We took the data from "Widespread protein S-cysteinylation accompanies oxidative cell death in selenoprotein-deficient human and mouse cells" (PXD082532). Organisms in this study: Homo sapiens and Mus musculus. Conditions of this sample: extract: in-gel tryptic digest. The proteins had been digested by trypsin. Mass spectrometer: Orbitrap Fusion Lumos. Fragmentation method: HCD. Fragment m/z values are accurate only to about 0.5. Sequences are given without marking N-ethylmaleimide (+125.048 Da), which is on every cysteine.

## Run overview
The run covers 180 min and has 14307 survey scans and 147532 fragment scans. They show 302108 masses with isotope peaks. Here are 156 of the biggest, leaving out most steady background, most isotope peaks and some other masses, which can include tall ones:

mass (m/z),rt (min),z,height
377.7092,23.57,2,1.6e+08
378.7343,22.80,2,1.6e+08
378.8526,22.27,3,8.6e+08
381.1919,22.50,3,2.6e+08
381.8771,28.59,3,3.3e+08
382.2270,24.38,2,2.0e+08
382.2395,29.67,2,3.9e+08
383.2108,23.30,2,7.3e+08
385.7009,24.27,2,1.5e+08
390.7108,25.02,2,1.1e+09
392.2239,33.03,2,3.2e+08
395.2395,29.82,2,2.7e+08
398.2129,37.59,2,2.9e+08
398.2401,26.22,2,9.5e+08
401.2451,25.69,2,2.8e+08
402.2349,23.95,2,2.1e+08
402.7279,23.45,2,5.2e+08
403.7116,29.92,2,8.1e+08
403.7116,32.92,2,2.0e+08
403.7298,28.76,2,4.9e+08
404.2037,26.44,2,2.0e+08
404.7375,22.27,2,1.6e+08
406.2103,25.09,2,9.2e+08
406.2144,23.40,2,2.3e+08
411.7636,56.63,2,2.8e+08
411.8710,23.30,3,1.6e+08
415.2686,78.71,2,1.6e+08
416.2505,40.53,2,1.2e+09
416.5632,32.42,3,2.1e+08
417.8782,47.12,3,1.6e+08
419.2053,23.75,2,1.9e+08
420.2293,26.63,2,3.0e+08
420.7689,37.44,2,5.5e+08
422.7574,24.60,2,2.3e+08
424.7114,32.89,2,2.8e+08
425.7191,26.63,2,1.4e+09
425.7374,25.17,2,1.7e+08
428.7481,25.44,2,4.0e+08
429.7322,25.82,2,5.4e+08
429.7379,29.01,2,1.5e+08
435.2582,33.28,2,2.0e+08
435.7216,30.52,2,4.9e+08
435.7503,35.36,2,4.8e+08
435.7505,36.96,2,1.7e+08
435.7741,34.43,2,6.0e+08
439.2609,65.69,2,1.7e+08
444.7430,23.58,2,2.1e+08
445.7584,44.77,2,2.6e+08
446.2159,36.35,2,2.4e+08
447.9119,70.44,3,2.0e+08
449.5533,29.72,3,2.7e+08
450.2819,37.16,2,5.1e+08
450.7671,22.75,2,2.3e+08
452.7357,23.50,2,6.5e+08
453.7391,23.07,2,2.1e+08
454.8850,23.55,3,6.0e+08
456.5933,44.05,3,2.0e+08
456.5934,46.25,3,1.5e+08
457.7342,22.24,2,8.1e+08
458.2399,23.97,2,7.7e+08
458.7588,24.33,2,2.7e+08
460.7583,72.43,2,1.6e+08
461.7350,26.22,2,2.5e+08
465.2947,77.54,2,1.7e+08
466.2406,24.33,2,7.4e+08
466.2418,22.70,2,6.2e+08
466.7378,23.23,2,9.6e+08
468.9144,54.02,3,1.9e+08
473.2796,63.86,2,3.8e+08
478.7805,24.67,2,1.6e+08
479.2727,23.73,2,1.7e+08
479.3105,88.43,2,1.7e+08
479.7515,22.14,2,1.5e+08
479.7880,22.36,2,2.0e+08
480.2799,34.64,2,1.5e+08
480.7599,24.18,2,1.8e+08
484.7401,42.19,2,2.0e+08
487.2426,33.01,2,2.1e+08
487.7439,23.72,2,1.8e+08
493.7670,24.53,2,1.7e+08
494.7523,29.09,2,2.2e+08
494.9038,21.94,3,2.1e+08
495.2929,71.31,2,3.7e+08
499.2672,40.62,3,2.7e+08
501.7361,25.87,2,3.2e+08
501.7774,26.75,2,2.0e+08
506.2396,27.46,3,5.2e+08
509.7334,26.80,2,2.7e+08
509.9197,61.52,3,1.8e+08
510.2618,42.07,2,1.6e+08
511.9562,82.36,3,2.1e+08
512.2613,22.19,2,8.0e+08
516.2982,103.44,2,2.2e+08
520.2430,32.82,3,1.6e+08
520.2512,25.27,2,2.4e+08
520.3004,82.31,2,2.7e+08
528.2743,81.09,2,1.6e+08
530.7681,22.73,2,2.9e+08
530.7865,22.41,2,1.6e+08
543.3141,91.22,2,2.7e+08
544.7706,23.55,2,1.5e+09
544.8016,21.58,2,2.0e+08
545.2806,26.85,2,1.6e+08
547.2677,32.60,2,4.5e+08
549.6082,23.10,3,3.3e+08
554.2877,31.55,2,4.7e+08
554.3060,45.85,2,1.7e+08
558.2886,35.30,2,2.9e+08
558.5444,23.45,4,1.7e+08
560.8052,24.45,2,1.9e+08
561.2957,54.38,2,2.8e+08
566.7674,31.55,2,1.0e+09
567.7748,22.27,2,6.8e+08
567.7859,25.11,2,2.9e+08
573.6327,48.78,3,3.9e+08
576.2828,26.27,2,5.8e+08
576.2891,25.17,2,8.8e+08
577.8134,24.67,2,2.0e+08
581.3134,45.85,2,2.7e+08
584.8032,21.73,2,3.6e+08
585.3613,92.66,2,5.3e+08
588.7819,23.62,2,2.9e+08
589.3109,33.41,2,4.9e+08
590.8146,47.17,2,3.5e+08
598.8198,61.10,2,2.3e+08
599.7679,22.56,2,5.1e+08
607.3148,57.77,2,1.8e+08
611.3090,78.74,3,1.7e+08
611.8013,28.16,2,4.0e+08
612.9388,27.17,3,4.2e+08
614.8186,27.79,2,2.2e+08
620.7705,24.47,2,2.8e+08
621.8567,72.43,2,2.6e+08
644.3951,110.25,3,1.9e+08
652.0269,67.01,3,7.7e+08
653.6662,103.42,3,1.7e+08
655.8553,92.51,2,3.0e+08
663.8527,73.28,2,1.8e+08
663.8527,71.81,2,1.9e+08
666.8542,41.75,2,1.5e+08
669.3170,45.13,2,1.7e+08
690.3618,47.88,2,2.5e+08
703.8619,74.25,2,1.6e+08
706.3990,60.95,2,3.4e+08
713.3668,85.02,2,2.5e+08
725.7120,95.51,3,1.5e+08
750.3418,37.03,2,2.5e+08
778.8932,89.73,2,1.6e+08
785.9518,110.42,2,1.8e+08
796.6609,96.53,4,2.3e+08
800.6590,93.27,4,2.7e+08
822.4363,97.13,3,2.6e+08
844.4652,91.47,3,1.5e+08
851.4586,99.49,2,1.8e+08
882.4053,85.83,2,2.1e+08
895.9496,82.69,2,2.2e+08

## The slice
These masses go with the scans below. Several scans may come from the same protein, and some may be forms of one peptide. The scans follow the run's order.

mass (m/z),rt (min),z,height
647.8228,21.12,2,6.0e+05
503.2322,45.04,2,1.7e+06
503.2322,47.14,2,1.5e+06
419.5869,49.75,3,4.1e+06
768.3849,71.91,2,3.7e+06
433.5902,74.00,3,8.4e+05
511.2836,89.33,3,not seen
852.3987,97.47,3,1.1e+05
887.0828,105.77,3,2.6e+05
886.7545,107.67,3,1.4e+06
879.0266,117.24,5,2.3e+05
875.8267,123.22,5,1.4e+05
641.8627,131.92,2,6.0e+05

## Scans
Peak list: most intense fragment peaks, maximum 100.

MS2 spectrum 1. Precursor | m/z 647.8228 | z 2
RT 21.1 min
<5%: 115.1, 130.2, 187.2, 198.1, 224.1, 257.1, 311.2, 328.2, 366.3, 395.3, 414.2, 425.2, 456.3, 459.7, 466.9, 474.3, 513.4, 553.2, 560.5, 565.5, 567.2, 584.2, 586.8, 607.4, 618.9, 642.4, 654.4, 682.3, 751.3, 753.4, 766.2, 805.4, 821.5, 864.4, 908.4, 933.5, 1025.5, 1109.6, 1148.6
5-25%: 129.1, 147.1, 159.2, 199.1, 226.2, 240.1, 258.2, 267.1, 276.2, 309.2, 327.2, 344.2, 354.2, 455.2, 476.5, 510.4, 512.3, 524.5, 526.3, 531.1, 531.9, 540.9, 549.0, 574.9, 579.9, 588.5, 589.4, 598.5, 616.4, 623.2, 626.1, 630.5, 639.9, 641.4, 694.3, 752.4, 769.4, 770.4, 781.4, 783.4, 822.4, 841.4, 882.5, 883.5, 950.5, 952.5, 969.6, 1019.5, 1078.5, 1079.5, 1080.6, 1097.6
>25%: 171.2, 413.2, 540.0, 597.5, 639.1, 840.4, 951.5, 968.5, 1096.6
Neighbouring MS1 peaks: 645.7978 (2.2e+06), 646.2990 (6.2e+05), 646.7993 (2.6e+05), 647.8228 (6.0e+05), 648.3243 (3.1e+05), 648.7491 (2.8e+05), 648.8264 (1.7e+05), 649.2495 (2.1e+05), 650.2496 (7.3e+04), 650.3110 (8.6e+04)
Fragment assignments: y1 at 147.1; y2 at 276.2; y5 at 641.4; y6 at 769.4; y7 at 882.5; b4 at 413.2; b5 at 526.3; b6 at 654.4; b9 at 1019.5; b10 at 1148.6; y1-H2O at 129.1; y2-H2O at 258.2; y5-H2O at 623.2; y6-H2O at 751.3; y6-NH3 at 752.4; y7-H2O at 864.4; b4-H2O at 395.3; b7-H2O at 783.4; parent-H2O++ at 639.1; b4 iso1 at 414.2; y5 iso1 at 642.4; y6-NH3 iso1 at 753.4; y6 iso1 at 770.4; y7 iso1 at 883.5
Putative IDs:
1. LEGLLQM(+15.99)AM(+15.99)EK	98%
From: PNMA family member 6E (Pnma6e, A0A140LIU8, Mus musculus)

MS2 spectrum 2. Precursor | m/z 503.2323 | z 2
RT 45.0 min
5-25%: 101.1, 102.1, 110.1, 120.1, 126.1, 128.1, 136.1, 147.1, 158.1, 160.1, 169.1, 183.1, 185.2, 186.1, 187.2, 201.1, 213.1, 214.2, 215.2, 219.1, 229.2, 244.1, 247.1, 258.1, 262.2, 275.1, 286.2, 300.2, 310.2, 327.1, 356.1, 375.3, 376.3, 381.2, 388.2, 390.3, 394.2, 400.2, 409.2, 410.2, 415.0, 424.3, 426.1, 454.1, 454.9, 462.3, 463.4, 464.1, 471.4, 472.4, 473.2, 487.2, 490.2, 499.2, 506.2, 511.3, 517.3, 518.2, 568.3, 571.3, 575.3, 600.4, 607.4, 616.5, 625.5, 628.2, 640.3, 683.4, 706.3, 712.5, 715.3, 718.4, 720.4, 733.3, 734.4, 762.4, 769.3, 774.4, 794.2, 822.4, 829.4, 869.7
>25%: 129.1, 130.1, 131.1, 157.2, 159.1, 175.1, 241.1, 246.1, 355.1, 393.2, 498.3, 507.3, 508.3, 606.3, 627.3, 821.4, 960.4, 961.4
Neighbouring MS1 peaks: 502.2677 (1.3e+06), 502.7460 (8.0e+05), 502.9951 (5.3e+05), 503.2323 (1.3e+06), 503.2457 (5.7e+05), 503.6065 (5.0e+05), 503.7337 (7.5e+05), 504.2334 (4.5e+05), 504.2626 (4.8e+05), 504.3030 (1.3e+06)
Fragment assignments: y1 at 175.1; y2 at 246.1; y3 at 393.2; y4 at 507.3; y5 at 606.3; y6 at 720.4; b2 at 286.2; b3 at 400.2; y1-H2O at 157.2; y2-NH3 at 229.2; y4-NH3 at 490.2; a1 at 201.1; a2 at 258.1; imm F at 120.1; y3 iso1 at 394.2; y4 iso1 at 508.3; y5 iso1 at 607.4
Putative IDs:
1. CGNVNFAR	98%
From: Zinc finger Ran-binding domain-containing protein 2 (ZRANB2, O95218, Homo sapiens)

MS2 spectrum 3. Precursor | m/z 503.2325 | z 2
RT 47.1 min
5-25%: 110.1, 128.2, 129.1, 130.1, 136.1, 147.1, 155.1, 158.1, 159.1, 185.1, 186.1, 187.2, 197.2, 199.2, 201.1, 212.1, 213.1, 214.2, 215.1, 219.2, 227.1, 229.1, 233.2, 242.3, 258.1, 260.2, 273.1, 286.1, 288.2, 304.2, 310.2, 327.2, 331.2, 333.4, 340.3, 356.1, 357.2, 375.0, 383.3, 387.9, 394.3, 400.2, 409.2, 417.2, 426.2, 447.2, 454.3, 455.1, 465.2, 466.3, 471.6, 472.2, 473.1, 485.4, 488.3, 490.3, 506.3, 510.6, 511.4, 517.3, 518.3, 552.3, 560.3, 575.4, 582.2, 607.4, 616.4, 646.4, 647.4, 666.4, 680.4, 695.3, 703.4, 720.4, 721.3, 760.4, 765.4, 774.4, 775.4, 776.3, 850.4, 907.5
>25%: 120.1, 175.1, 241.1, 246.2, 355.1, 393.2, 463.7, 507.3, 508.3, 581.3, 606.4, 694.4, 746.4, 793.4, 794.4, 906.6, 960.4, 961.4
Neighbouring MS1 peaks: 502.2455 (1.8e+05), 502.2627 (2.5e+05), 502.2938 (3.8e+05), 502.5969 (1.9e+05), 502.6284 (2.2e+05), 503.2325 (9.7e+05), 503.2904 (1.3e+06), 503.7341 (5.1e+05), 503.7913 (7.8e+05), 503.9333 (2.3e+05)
The same precursor as scan 2, but 2 min later. Recurring here: scan 2's b2, b3, y1, y2, y3, y4, y5 and y6.
Fragment assignments: y1 at 175.1; y2 at 246.2; y3 at 393.2; y4 at 507.3; y5 at 606.4; y6 at 720.4; b2 at 286.1; b3 at 400.2; y1-NH3 at 158.1; y2-NH3 at 229.1; y4-NH3 at 490.3; y6-NH3 at 703.4; a1 at 201.1; a2 at 258.1; b6 or y7-NH3 at 760.4; imm F at 120.1; y3 iso1 at 394.3; y4 iso1 at 508.3; y5 iso1 at 607.4
Putative IDs:
1. CGNVNFAR	99%
From: Zinc finger Ran-binding domain-containing protein 2 (ZRANB2, O95218, Homo sapiens)

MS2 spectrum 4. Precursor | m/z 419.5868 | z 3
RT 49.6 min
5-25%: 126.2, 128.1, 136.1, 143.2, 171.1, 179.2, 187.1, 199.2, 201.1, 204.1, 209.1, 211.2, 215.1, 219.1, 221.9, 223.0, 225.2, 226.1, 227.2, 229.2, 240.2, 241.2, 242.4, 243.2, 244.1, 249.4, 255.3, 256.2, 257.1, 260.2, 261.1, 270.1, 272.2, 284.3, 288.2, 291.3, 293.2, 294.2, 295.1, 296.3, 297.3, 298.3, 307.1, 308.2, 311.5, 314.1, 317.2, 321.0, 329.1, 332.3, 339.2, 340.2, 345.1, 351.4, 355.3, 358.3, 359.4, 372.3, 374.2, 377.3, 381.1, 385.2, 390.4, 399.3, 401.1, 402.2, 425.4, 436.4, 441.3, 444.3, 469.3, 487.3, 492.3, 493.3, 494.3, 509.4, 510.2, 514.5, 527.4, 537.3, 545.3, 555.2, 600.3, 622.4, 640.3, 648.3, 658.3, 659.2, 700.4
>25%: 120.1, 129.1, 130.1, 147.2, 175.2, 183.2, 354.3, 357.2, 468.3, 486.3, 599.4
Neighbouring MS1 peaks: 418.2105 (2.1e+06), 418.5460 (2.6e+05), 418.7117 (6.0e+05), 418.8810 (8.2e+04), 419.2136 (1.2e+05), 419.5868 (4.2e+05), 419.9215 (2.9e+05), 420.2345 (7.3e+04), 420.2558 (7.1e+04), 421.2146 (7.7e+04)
Fragment assignments: y1 at 147.2; y2 at 260.2; y4 at 486.3; y5 at 599.4; y6 at 700.4; y1-H2O at 129.1; y4-H2O at 468.3; b2-NH3 at 225.2; b3++ or y3++ at 179.2; b3-H2O or y3-H2O at 339.2; y3 or b3 at 357.2; y4 iso1 at 487.3; y5 iso1 at 600.3
Putative IDs:
1. IKDLSTIEPLK	70%
2. LKDISTLEPLK	30%
Mass alone cannot separate the I and L versions.
From: Acidic leucine-rich nuclear phosphoprotein 32 family member A (ANP32A, P39687, Homo sapiens) (or a close relative)

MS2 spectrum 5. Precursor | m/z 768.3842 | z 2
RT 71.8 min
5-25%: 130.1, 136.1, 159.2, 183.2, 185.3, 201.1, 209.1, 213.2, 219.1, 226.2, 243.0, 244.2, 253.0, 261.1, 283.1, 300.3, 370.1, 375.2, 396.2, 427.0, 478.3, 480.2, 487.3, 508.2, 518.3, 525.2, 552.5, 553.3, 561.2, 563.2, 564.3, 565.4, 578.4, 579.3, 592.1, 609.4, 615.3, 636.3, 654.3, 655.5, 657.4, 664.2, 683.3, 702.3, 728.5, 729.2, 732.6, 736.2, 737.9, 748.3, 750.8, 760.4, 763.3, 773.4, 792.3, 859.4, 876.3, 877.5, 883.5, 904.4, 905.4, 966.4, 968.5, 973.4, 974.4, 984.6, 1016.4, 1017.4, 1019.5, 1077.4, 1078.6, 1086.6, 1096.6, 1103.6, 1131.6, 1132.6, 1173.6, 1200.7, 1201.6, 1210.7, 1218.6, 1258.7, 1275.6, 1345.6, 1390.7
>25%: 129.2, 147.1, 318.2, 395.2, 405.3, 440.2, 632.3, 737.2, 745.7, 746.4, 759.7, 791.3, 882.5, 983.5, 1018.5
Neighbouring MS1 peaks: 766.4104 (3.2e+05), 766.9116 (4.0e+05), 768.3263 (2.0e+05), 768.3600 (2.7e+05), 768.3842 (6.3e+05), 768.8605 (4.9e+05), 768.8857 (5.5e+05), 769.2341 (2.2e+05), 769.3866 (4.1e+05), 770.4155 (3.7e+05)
Fragment assignments: y1 at 147.1; y2 at 261.1; y3 at 318.2; y4 at 405.3; y5 at 518.3; y6 at 632.3; y8 at 882.5; y9 at 983.5; y10 at 1096.6; y11 at 1210.7; b3 at 440.2; b4 at 553.3; b5 at 654.3; b6 at 791.3; b7 at 904.4; b8 at 1018.5; b9 at 1131.6; b10 at 1218.6; b11 at 1275.6; y1-H2O at 129.2; y3-H2O at 300.3; y6-NH3 at 615.3; y10-H2O at 1078.6; b5-H2O at 636.3; b6-H2O at 773.4; b10-H2O at 1200.7; b10-NH3 at 1201.6; a1 at 201.1; a4 at 525.2; a9 at 1103.6; parent-H2O++ at 759.7; b6 iso1 at 792.3; y8 iso1 at 883.5; b7 iso1 at 905.4; y9 iso1 at 984.6; b8 iso1 at 1019.5; b9 iso1 at 1132.6
Putative IDs:
1. CPNLTHLNLSGNK	99%
From: Acidic leucine-rich nuclear phosphoprotein 32 family member A (ANP32A, P39687, Homo sapiens)

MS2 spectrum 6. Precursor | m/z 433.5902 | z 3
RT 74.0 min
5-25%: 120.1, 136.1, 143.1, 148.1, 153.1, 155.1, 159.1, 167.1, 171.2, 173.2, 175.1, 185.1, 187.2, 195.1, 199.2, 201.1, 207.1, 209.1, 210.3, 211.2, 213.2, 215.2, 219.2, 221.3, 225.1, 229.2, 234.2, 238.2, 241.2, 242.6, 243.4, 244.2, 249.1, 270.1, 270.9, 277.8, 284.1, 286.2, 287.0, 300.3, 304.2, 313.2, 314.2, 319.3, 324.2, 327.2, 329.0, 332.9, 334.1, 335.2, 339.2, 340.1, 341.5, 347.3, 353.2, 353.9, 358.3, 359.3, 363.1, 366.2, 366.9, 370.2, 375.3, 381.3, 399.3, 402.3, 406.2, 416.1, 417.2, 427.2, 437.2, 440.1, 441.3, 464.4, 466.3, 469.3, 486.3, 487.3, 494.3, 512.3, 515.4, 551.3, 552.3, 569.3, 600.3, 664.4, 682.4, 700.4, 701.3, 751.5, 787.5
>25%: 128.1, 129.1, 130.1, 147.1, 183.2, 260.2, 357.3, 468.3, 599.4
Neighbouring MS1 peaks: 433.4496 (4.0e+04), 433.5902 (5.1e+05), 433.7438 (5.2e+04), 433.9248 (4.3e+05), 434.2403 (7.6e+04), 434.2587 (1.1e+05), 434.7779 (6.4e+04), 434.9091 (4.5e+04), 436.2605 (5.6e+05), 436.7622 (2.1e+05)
Fragment assignments: y1 at 147.1; y2 at 260.2; y3 at 357.3; y4 at 486.3; y7 at 787.5; b2 at 284.1; b3 at 399.3; b4 at 512.3; y1-H2O at 129.1; y4-H2O at 468.3; b3-H2O at 381.3; b4-H2O at 494.3; a1 at 128.1; y5++ or b5++ at 300.3; y5 or b5 at 599.4; b6-H2O or y6-H2O at 682.4; y6 or b6 at 700.4; y3 iso1 at 358.3; y4 iso1 at 487.3
Putative IDs:
1. (+42.01)-IKDLSTIEPLK	65%
2. (+42.01)-LKDISTLEPLK	25%
Mass alone cannot separate the I and L versions.
From: Acidic leucine-rich nuclear phosphoprotein 32 family member A (ANP32A, P39687, Homo sapiens) (or a close relative)

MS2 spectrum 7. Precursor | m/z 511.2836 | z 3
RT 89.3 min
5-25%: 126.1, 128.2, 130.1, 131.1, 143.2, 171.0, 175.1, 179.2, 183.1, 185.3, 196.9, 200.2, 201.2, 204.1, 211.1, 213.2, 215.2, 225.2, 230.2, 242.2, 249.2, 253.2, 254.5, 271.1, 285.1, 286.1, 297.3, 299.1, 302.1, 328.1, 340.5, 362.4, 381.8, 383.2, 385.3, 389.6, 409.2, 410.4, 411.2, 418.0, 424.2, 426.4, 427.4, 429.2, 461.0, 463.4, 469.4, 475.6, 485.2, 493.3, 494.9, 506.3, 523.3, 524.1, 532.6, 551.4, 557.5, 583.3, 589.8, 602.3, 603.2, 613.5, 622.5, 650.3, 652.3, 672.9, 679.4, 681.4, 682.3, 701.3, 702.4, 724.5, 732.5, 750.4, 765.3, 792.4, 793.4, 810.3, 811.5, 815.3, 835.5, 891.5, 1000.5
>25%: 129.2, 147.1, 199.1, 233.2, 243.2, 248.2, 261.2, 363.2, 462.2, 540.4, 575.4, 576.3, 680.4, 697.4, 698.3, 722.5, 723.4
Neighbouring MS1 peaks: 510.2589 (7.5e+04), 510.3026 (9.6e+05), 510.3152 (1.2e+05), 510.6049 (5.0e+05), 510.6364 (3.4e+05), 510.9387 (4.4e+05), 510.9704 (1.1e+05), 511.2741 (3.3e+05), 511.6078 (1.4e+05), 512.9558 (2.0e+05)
Fragment assignments: y1 at 147.1; y2 at 248.2; y3 at 363.2; y4 at 462.2; y5 at 575.4; y6 at 722.5; y7 at 835.5; y8++ at 475.6; b2 at 271.1; b5 at 583.3; b6 at 697.4; y1-H2O at 129.2; y2-H2O at 230.2; b7-H2O at 792.4; a2 at 243.2; y4 iso1 at 463.4; y5 iso1 at 576.3; y6 iso1 at 723.4
Putative IDs:
1. (+42.01)-DLKPSNIFLVDTK	90%
From: Interferon-induced, double-stranded RNA-activated protein kinase (EIF2AK2, P19525, Homo sapiens)

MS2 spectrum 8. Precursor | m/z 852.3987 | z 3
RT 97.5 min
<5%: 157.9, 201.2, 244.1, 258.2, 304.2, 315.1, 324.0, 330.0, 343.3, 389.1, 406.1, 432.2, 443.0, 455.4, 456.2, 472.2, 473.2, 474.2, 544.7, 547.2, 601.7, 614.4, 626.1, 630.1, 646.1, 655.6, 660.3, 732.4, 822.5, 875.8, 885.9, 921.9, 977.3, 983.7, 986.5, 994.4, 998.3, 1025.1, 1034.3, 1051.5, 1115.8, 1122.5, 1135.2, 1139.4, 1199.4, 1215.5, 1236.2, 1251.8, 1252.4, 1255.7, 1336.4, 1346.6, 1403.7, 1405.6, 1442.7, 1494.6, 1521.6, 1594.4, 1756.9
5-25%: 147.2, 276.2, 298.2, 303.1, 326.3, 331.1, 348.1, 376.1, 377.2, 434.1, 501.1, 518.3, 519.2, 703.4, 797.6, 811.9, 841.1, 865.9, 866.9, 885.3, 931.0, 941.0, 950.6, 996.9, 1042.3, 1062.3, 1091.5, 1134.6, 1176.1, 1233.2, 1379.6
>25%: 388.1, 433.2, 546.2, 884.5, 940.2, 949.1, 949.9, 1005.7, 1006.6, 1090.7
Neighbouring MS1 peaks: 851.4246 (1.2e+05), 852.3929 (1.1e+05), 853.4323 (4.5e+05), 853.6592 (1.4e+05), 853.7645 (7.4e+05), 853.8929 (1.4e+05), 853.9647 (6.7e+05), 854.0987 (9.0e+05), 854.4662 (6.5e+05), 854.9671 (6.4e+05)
Fragment assignments: y1 at 147.2; y2 at 276.2; y3 at 377.2; y9 at 1122.5; y11 at 1379.6; y13++ at 797.6; y14++ at 841.1; y15++ at 884.5; y16++ at 949.1; y17++ at 1005.7; y18++ at 1062.3; y19++ at 1090.7; b2 at 376.1; b4 at 546.2; y2-H2O at 258.2; y16-H2O++ at 940.2; a1 at 201.2; a2 at 348.1; a4 at 518.3; b3 or y7++ at 433.2; b4 iso1 at 547.2
Putative IDs:
1. CFGLIESSTLEQTREETETEK	99%
From: Proteasome activator complex subunit 4 (PSME4, Q14997, Homo sapiens)

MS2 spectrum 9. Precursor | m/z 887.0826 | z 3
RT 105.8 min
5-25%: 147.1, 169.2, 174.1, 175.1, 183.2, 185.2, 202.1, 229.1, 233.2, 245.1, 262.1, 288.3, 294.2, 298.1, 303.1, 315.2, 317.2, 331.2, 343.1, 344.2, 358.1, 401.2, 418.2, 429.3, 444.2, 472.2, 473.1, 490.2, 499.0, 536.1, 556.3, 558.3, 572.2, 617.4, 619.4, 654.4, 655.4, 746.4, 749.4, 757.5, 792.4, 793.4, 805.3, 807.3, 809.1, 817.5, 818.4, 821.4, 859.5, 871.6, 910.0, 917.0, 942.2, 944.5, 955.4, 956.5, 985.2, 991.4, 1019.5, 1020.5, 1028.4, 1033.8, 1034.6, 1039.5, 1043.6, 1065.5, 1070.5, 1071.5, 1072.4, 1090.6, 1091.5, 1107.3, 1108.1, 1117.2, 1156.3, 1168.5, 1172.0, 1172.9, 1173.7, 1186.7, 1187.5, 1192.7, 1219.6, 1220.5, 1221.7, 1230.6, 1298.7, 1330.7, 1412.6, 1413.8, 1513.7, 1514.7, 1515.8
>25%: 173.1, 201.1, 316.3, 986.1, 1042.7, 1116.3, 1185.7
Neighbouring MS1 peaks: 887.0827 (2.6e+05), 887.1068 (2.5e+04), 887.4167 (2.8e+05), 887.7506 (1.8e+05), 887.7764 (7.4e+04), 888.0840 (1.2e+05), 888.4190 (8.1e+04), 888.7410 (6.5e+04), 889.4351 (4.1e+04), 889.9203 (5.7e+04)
Fragment assignments: y1 at 147.1; y2 at 294.2; y7 at 956.5; y9 at 1185.7; y10 at 1298.7; y11 at 1412.6; y12 at 1513.7; y12++ at 757.5; y13++ at 807.3; y14++ at 871.6; y16++ at 1042.7; y17++ at 1116.3; b2 at 201.1; b3 at 316.3; b4 at 429.3; y4-H2O at 490.2; y5-H2O at 619.4; y9-NH3 at 1168.5; b2-H2O at 183.2; b3-H2O at 298.1; b5-H2O at 558.3; a2 at 173.1; a3 at 288.3; y9 iso1 at 1186.7; y11 iso1 at 1413.8; y12 iso1 at 1514.7
Putative IDs:
1. SLDLFNCEVTNLNDYREN(+0.98)VFK	50%
2. SLDLFNCEVTNLN(+0.98)DYRENVFK	40%
These differ only in where the modification sits.
From: Acidic leucine-rich nuclear phosphoprotein 32 family member A (ANP32A, P39687, Homo sapiens)

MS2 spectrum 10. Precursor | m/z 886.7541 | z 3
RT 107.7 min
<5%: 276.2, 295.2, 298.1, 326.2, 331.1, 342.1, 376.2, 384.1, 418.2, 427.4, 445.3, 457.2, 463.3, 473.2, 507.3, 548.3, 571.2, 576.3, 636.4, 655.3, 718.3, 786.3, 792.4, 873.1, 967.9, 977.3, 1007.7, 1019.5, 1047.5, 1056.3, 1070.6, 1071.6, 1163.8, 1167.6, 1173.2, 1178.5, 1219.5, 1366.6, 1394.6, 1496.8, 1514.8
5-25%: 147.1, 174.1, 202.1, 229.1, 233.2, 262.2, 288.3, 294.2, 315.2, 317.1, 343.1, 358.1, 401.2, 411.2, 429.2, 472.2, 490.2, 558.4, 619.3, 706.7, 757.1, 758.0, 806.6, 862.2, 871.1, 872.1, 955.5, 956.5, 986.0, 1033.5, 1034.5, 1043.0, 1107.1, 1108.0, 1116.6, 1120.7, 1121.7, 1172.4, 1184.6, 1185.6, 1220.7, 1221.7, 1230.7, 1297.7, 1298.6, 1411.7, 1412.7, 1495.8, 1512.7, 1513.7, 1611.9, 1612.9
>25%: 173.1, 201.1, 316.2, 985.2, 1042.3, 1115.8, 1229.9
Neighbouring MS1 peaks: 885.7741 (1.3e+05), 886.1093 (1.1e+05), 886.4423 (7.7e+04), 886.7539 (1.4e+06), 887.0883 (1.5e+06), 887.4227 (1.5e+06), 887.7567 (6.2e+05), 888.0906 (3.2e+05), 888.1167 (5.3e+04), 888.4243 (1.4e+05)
Fragment assignments: y1 at 147.1; y2 at 294.2; y4 at 507.3; y5 at 636.4; y6 at 792.4; y7 at 955.5; y8 at 1070.6; y9 at 1184.6; y10 at 1297.7; y11 at 1411.7; y11++ at 706.7; y12 at 1512.7; y12++ at 757.1; y13 at 1611.9; y13++ at 806.6; y14++ at 871.1; y15++ at 985.2; y16++ at 1042.3; y17++ at 1115.8; y18++ at 1172.4; y19++ at 1229.9; b2 at 201.1; b3 at 316.2; b4 at 429.2; b5 at 576.3; b8 at 1047.5; y2-H2O at 276.2; y3-NH3 at 376.2; y5-NH3 at 619.3; y9-NH3 at 1167.6; y12-NH3 at 1495.8; b3-H2O at 298.1; b4-H2O at 411.2; b5-H2O at 558.4; a2 at 173.1; a5 at 548.3; a8 at 1019.5; y7 iso1 at 956.5; y8 iso1 at 1071.6; y9 iso1 at 1185.6; y12-NH3 iso1 at 1496.8; y12 iso1 at 1513.7; y13 iso1 at 1612.9
Putative IDs:
1. SLDLFNCEVTNLNDYRENVFK	99%
From: Acidic leucine-rich nuclear phosphoprotein 32 family member A (ANP32A, P39687, Homo sapiens)

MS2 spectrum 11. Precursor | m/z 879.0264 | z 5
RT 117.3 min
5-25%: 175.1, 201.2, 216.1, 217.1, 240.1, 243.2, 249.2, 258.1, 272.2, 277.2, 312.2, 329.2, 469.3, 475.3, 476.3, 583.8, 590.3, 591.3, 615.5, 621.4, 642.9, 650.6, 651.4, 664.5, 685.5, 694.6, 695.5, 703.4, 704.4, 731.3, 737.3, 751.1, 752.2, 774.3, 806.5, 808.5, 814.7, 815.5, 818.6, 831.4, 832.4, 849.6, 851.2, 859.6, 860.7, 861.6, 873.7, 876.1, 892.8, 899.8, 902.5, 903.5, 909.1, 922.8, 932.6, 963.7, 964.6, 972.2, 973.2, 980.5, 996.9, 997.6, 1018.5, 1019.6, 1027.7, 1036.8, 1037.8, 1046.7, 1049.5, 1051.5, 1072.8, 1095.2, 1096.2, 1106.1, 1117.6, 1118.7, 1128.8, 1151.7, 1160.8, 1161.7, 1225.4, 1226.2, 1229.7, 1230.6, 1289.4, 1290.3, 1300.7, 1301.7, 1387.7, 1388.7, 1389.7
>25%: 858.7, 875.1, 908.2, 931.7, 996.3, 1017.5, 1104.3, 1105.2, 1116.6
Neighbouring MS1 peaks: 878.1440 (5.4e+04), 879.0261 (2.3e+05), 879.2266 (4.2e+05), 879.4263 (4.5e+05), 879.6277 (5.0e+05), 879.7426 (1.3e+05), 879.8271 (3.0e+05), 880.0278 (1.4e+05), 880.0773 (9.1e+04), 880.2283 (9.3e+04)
Fragment assignments: y1 at 175.1; y2 at 312.2; y3 at 475.3; y4 at 590.3; y5 at 703.4; y6 at 831.4; y7 at 902.5; y8 at 1017.5; y9 at 1116.6; y10 at 1229.7; y10++ at 615.5; y11 at 1300.7; y12 at 1387.7; y12++ at 694.6; y13++ at 751.1; y15++ at 858.7; y16++ at 908.2; y17++ at 972.2; y18++ at 1036.8; b2 at 277.2; b5 at 621.4; b7 at 849.6; b9 at 1049.5; b14++ at 818.6; b15++ at 875.1; b16++ at 931.7; b17++ at 996.3; b18++ at 1046.7; b19++ at 1104.3; b20++ at 1160.8; b21++ at 1225.4; b22++ at 1289.4; b19-H2O++ at 1095.2; a2 at 249.2; y5 iso1 at 704.4; y7 iso1 at 903.5; y8 iso1 at 1018.5; y9 iso1 at 1117.6; y10 iso1 at 1230.6; y11 iso1 at 1301.7; y12 iso1 at 1388.7
Putative IDs:
1. FEESKEVAETSM(+15.99)HNLLETDIEQVSQLSALVDAQLDYHR	99%
From: Endophilin-A2 (SH3GL1, Q99961, Homo sapiens)

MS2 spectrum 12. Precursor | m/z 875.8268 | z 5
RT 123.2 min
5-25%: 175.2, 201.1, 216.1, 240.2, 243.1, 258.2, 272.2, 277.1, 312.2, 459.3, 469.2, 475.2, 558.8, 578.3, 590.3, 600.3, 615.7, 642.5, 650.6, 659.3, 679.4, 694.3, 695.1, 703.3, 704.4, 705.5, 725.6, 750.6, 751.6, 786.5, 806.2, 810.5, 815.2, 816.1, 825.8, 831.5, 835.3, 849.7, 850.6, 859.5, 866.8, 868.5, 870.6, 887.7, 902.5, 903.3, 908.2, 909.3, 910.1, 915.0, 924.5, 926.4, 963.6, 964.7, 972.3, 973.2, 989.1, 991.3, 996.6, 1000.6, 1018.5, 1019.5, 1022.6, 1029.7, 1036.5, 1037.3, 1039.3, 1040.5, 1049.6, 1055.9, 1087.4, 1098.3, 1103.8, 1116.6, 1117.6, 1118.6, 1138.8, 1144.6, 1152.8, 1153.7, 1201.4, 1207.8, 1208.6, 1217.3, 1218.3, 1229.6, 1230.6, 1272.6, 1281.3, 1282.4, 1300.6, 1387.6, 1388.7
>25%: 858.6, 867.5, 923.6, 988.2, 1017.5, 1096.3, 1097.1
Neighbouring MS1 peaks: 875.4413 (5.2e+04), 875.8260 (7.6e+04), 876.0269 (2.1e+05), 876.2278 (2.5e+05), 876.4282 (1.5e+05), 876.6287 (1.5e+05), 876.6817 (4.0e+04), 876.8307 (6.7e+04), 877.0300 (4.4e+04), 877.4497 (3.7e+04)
Against scan 11, this peptide measures about 16.00 Da lighter. Shared peaks include scan 11's y8, y9, y10, y11, y12, y15++, y16++ and y17++. Shifted by that mass, divided by the ion's charge: scan 11's b14++ to 810.5, b16++ to 923.6, b17++ to 988.2, b19++ to 1096.3, b21++ to 1217.3.
Fragment assignments: y1 at 175.2; y2 at 312.2; y3 at 475.2; y4 at 590.3; y5 at 703.3; y6 at 831.5; y7 at 902.5; y8 at 1017.5; y9 at 1116.6; y9++ at 558.8; y10 at 1229.6; y11 at 1300.6; y12 at 1387.6; y14++ at 815.2; y15++ at 858.6; y16++ at 908.2; y17++ at 972.3; b2 at 277.1; b9 at 1049.6; b14++ at 810.5; b16++ at 923.6; b17++ at 988.2; b19++ at 1096.3; b21++ at 1217.3; b22++ at 1281.3; y8-NH3 at 1000.6; b20++ or y30+++ at 1152.8; y8 iso1 at 1018.5; y9 iso1 at 1117.6; y10 iso1 at 1230.6
Putative IDs:
1. FEESKEVAETSMHNLLETDIEQVSQLSALVDAQLDYHR	99%
From: Endophilin-A2 (SH3GL1, Q99961, Homo sapiens)

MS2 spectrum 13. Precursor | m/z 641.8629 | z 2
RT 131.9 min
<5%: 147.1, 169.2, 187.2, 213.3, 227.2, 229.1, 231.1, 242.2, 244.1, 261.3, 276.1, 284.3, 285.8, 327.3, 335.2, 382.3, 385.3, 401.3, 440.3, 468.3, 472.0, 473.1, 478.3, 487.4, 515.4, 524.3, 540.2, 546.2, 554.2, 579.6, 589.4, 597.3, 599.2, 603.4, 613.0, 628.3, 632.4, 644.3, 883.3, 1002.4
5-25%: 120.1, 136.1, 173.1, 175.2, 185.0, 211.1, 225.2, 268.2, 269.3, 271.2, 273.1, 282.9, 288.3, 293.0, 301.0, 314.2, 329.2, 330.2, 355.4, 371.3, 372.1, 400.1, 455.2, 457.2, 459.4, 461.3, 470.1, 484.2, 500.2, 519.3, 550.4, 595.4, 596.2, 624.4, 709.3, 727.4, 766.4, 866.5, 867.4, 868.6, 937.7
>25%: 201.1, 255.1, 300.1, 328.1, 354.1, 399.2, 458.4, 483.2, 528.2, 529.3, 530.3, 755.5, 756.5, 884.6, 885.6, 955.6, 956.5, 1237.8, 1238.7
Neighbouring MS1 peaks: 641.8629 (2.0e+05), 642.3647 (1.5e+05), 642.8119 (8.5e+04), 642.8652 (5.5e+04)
Fragment assignments: y1 at 175.2; y2 at 288.3; y3 at 401.3; y4 at 458.4; y5 at 529.3; y7 at 755.5; y8 at 884.6; y9 at 955.6; b2 at 328.1; b3 at 399.2; b4 at 528.2; y2-NH3 at 271.2; y8-H2O at 866.5; a1 at 201.1; a2 at 300.1; a4 at 500.2; b3 iso1 at 400.1; y4 iso1 at 459.4; y5 iso1 at 530.3; y7 iso1 at 756.5; y8-H2O iso1 at 867.4; y8 iso1 at 885.6; y9 iso1 at 956.5
Putative IDs:
1. CVAEIIAGLIR	99%
From: Proteasome activator complex subunit 4 (PSME4, Q14997, Homo sapiens)

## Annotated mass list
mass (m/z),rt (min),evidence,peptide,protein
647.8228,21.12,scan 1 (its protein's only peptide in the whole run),LEGLLQM(+15.99)AM(+15.99)EK,Pnma6e (rests on one peptide)
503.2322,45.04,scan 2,CGNVNFAR,ZRANB2
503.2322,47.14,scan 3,CGNVNFAR,ZRANB2
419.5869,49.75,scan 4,IKDLSTIEPLK (I or L uncertain),ANP32A (or a close relative)
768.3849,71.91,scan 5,CPNLTHLNLSGNK,ANP32A
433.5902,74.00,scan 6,(+42.01)-IKDLSTIEPLK (I or L uncertain),ANP32A (or a close relative)
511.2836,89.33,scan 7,(+42.01)-DLKPSNIFLVDTK,EIF2AK2
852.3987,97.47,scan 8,CFGLIESSTLEQTREETETEK,PSME4
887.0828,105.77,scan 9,SLDLFNCEVTNLNDYREN(+0.98)VFK (site uncertain),ANP32A
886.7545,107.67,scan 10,SLDLFNCEVTNLNDYRENVFK,ANP32A
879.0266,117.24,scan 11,FEESKEVAETSM(+15.99)HNLLETDIEQVSQLSALVDAQLDYHR,SH3GL1
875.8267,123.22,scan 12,FEESKEVAETSMHNLLETDIEQVSQLSALVDAQLDYHR,SH3GL1
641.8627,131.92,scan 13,CVAEIIAGLIR,PSME4

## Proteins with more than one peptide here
- Scans 4, 5, 6, 9 and 10: 3 peptides of Acidic leucine-rich nuclear phosphoprotein 32 family member A (ANP32A, P39687, Homo sapiens). These scans cover residues 87-110 and 117-137 of its 249 residues. 1 of the peptides could also come from a close relative.
- Scans 8 and 13: 2 peptides of Proteasome activator complex subunit 4 (PSME4, Q14997, Homo sapiens). These scans cover residues 554-574 and 1378-1388 of its 1843 residues.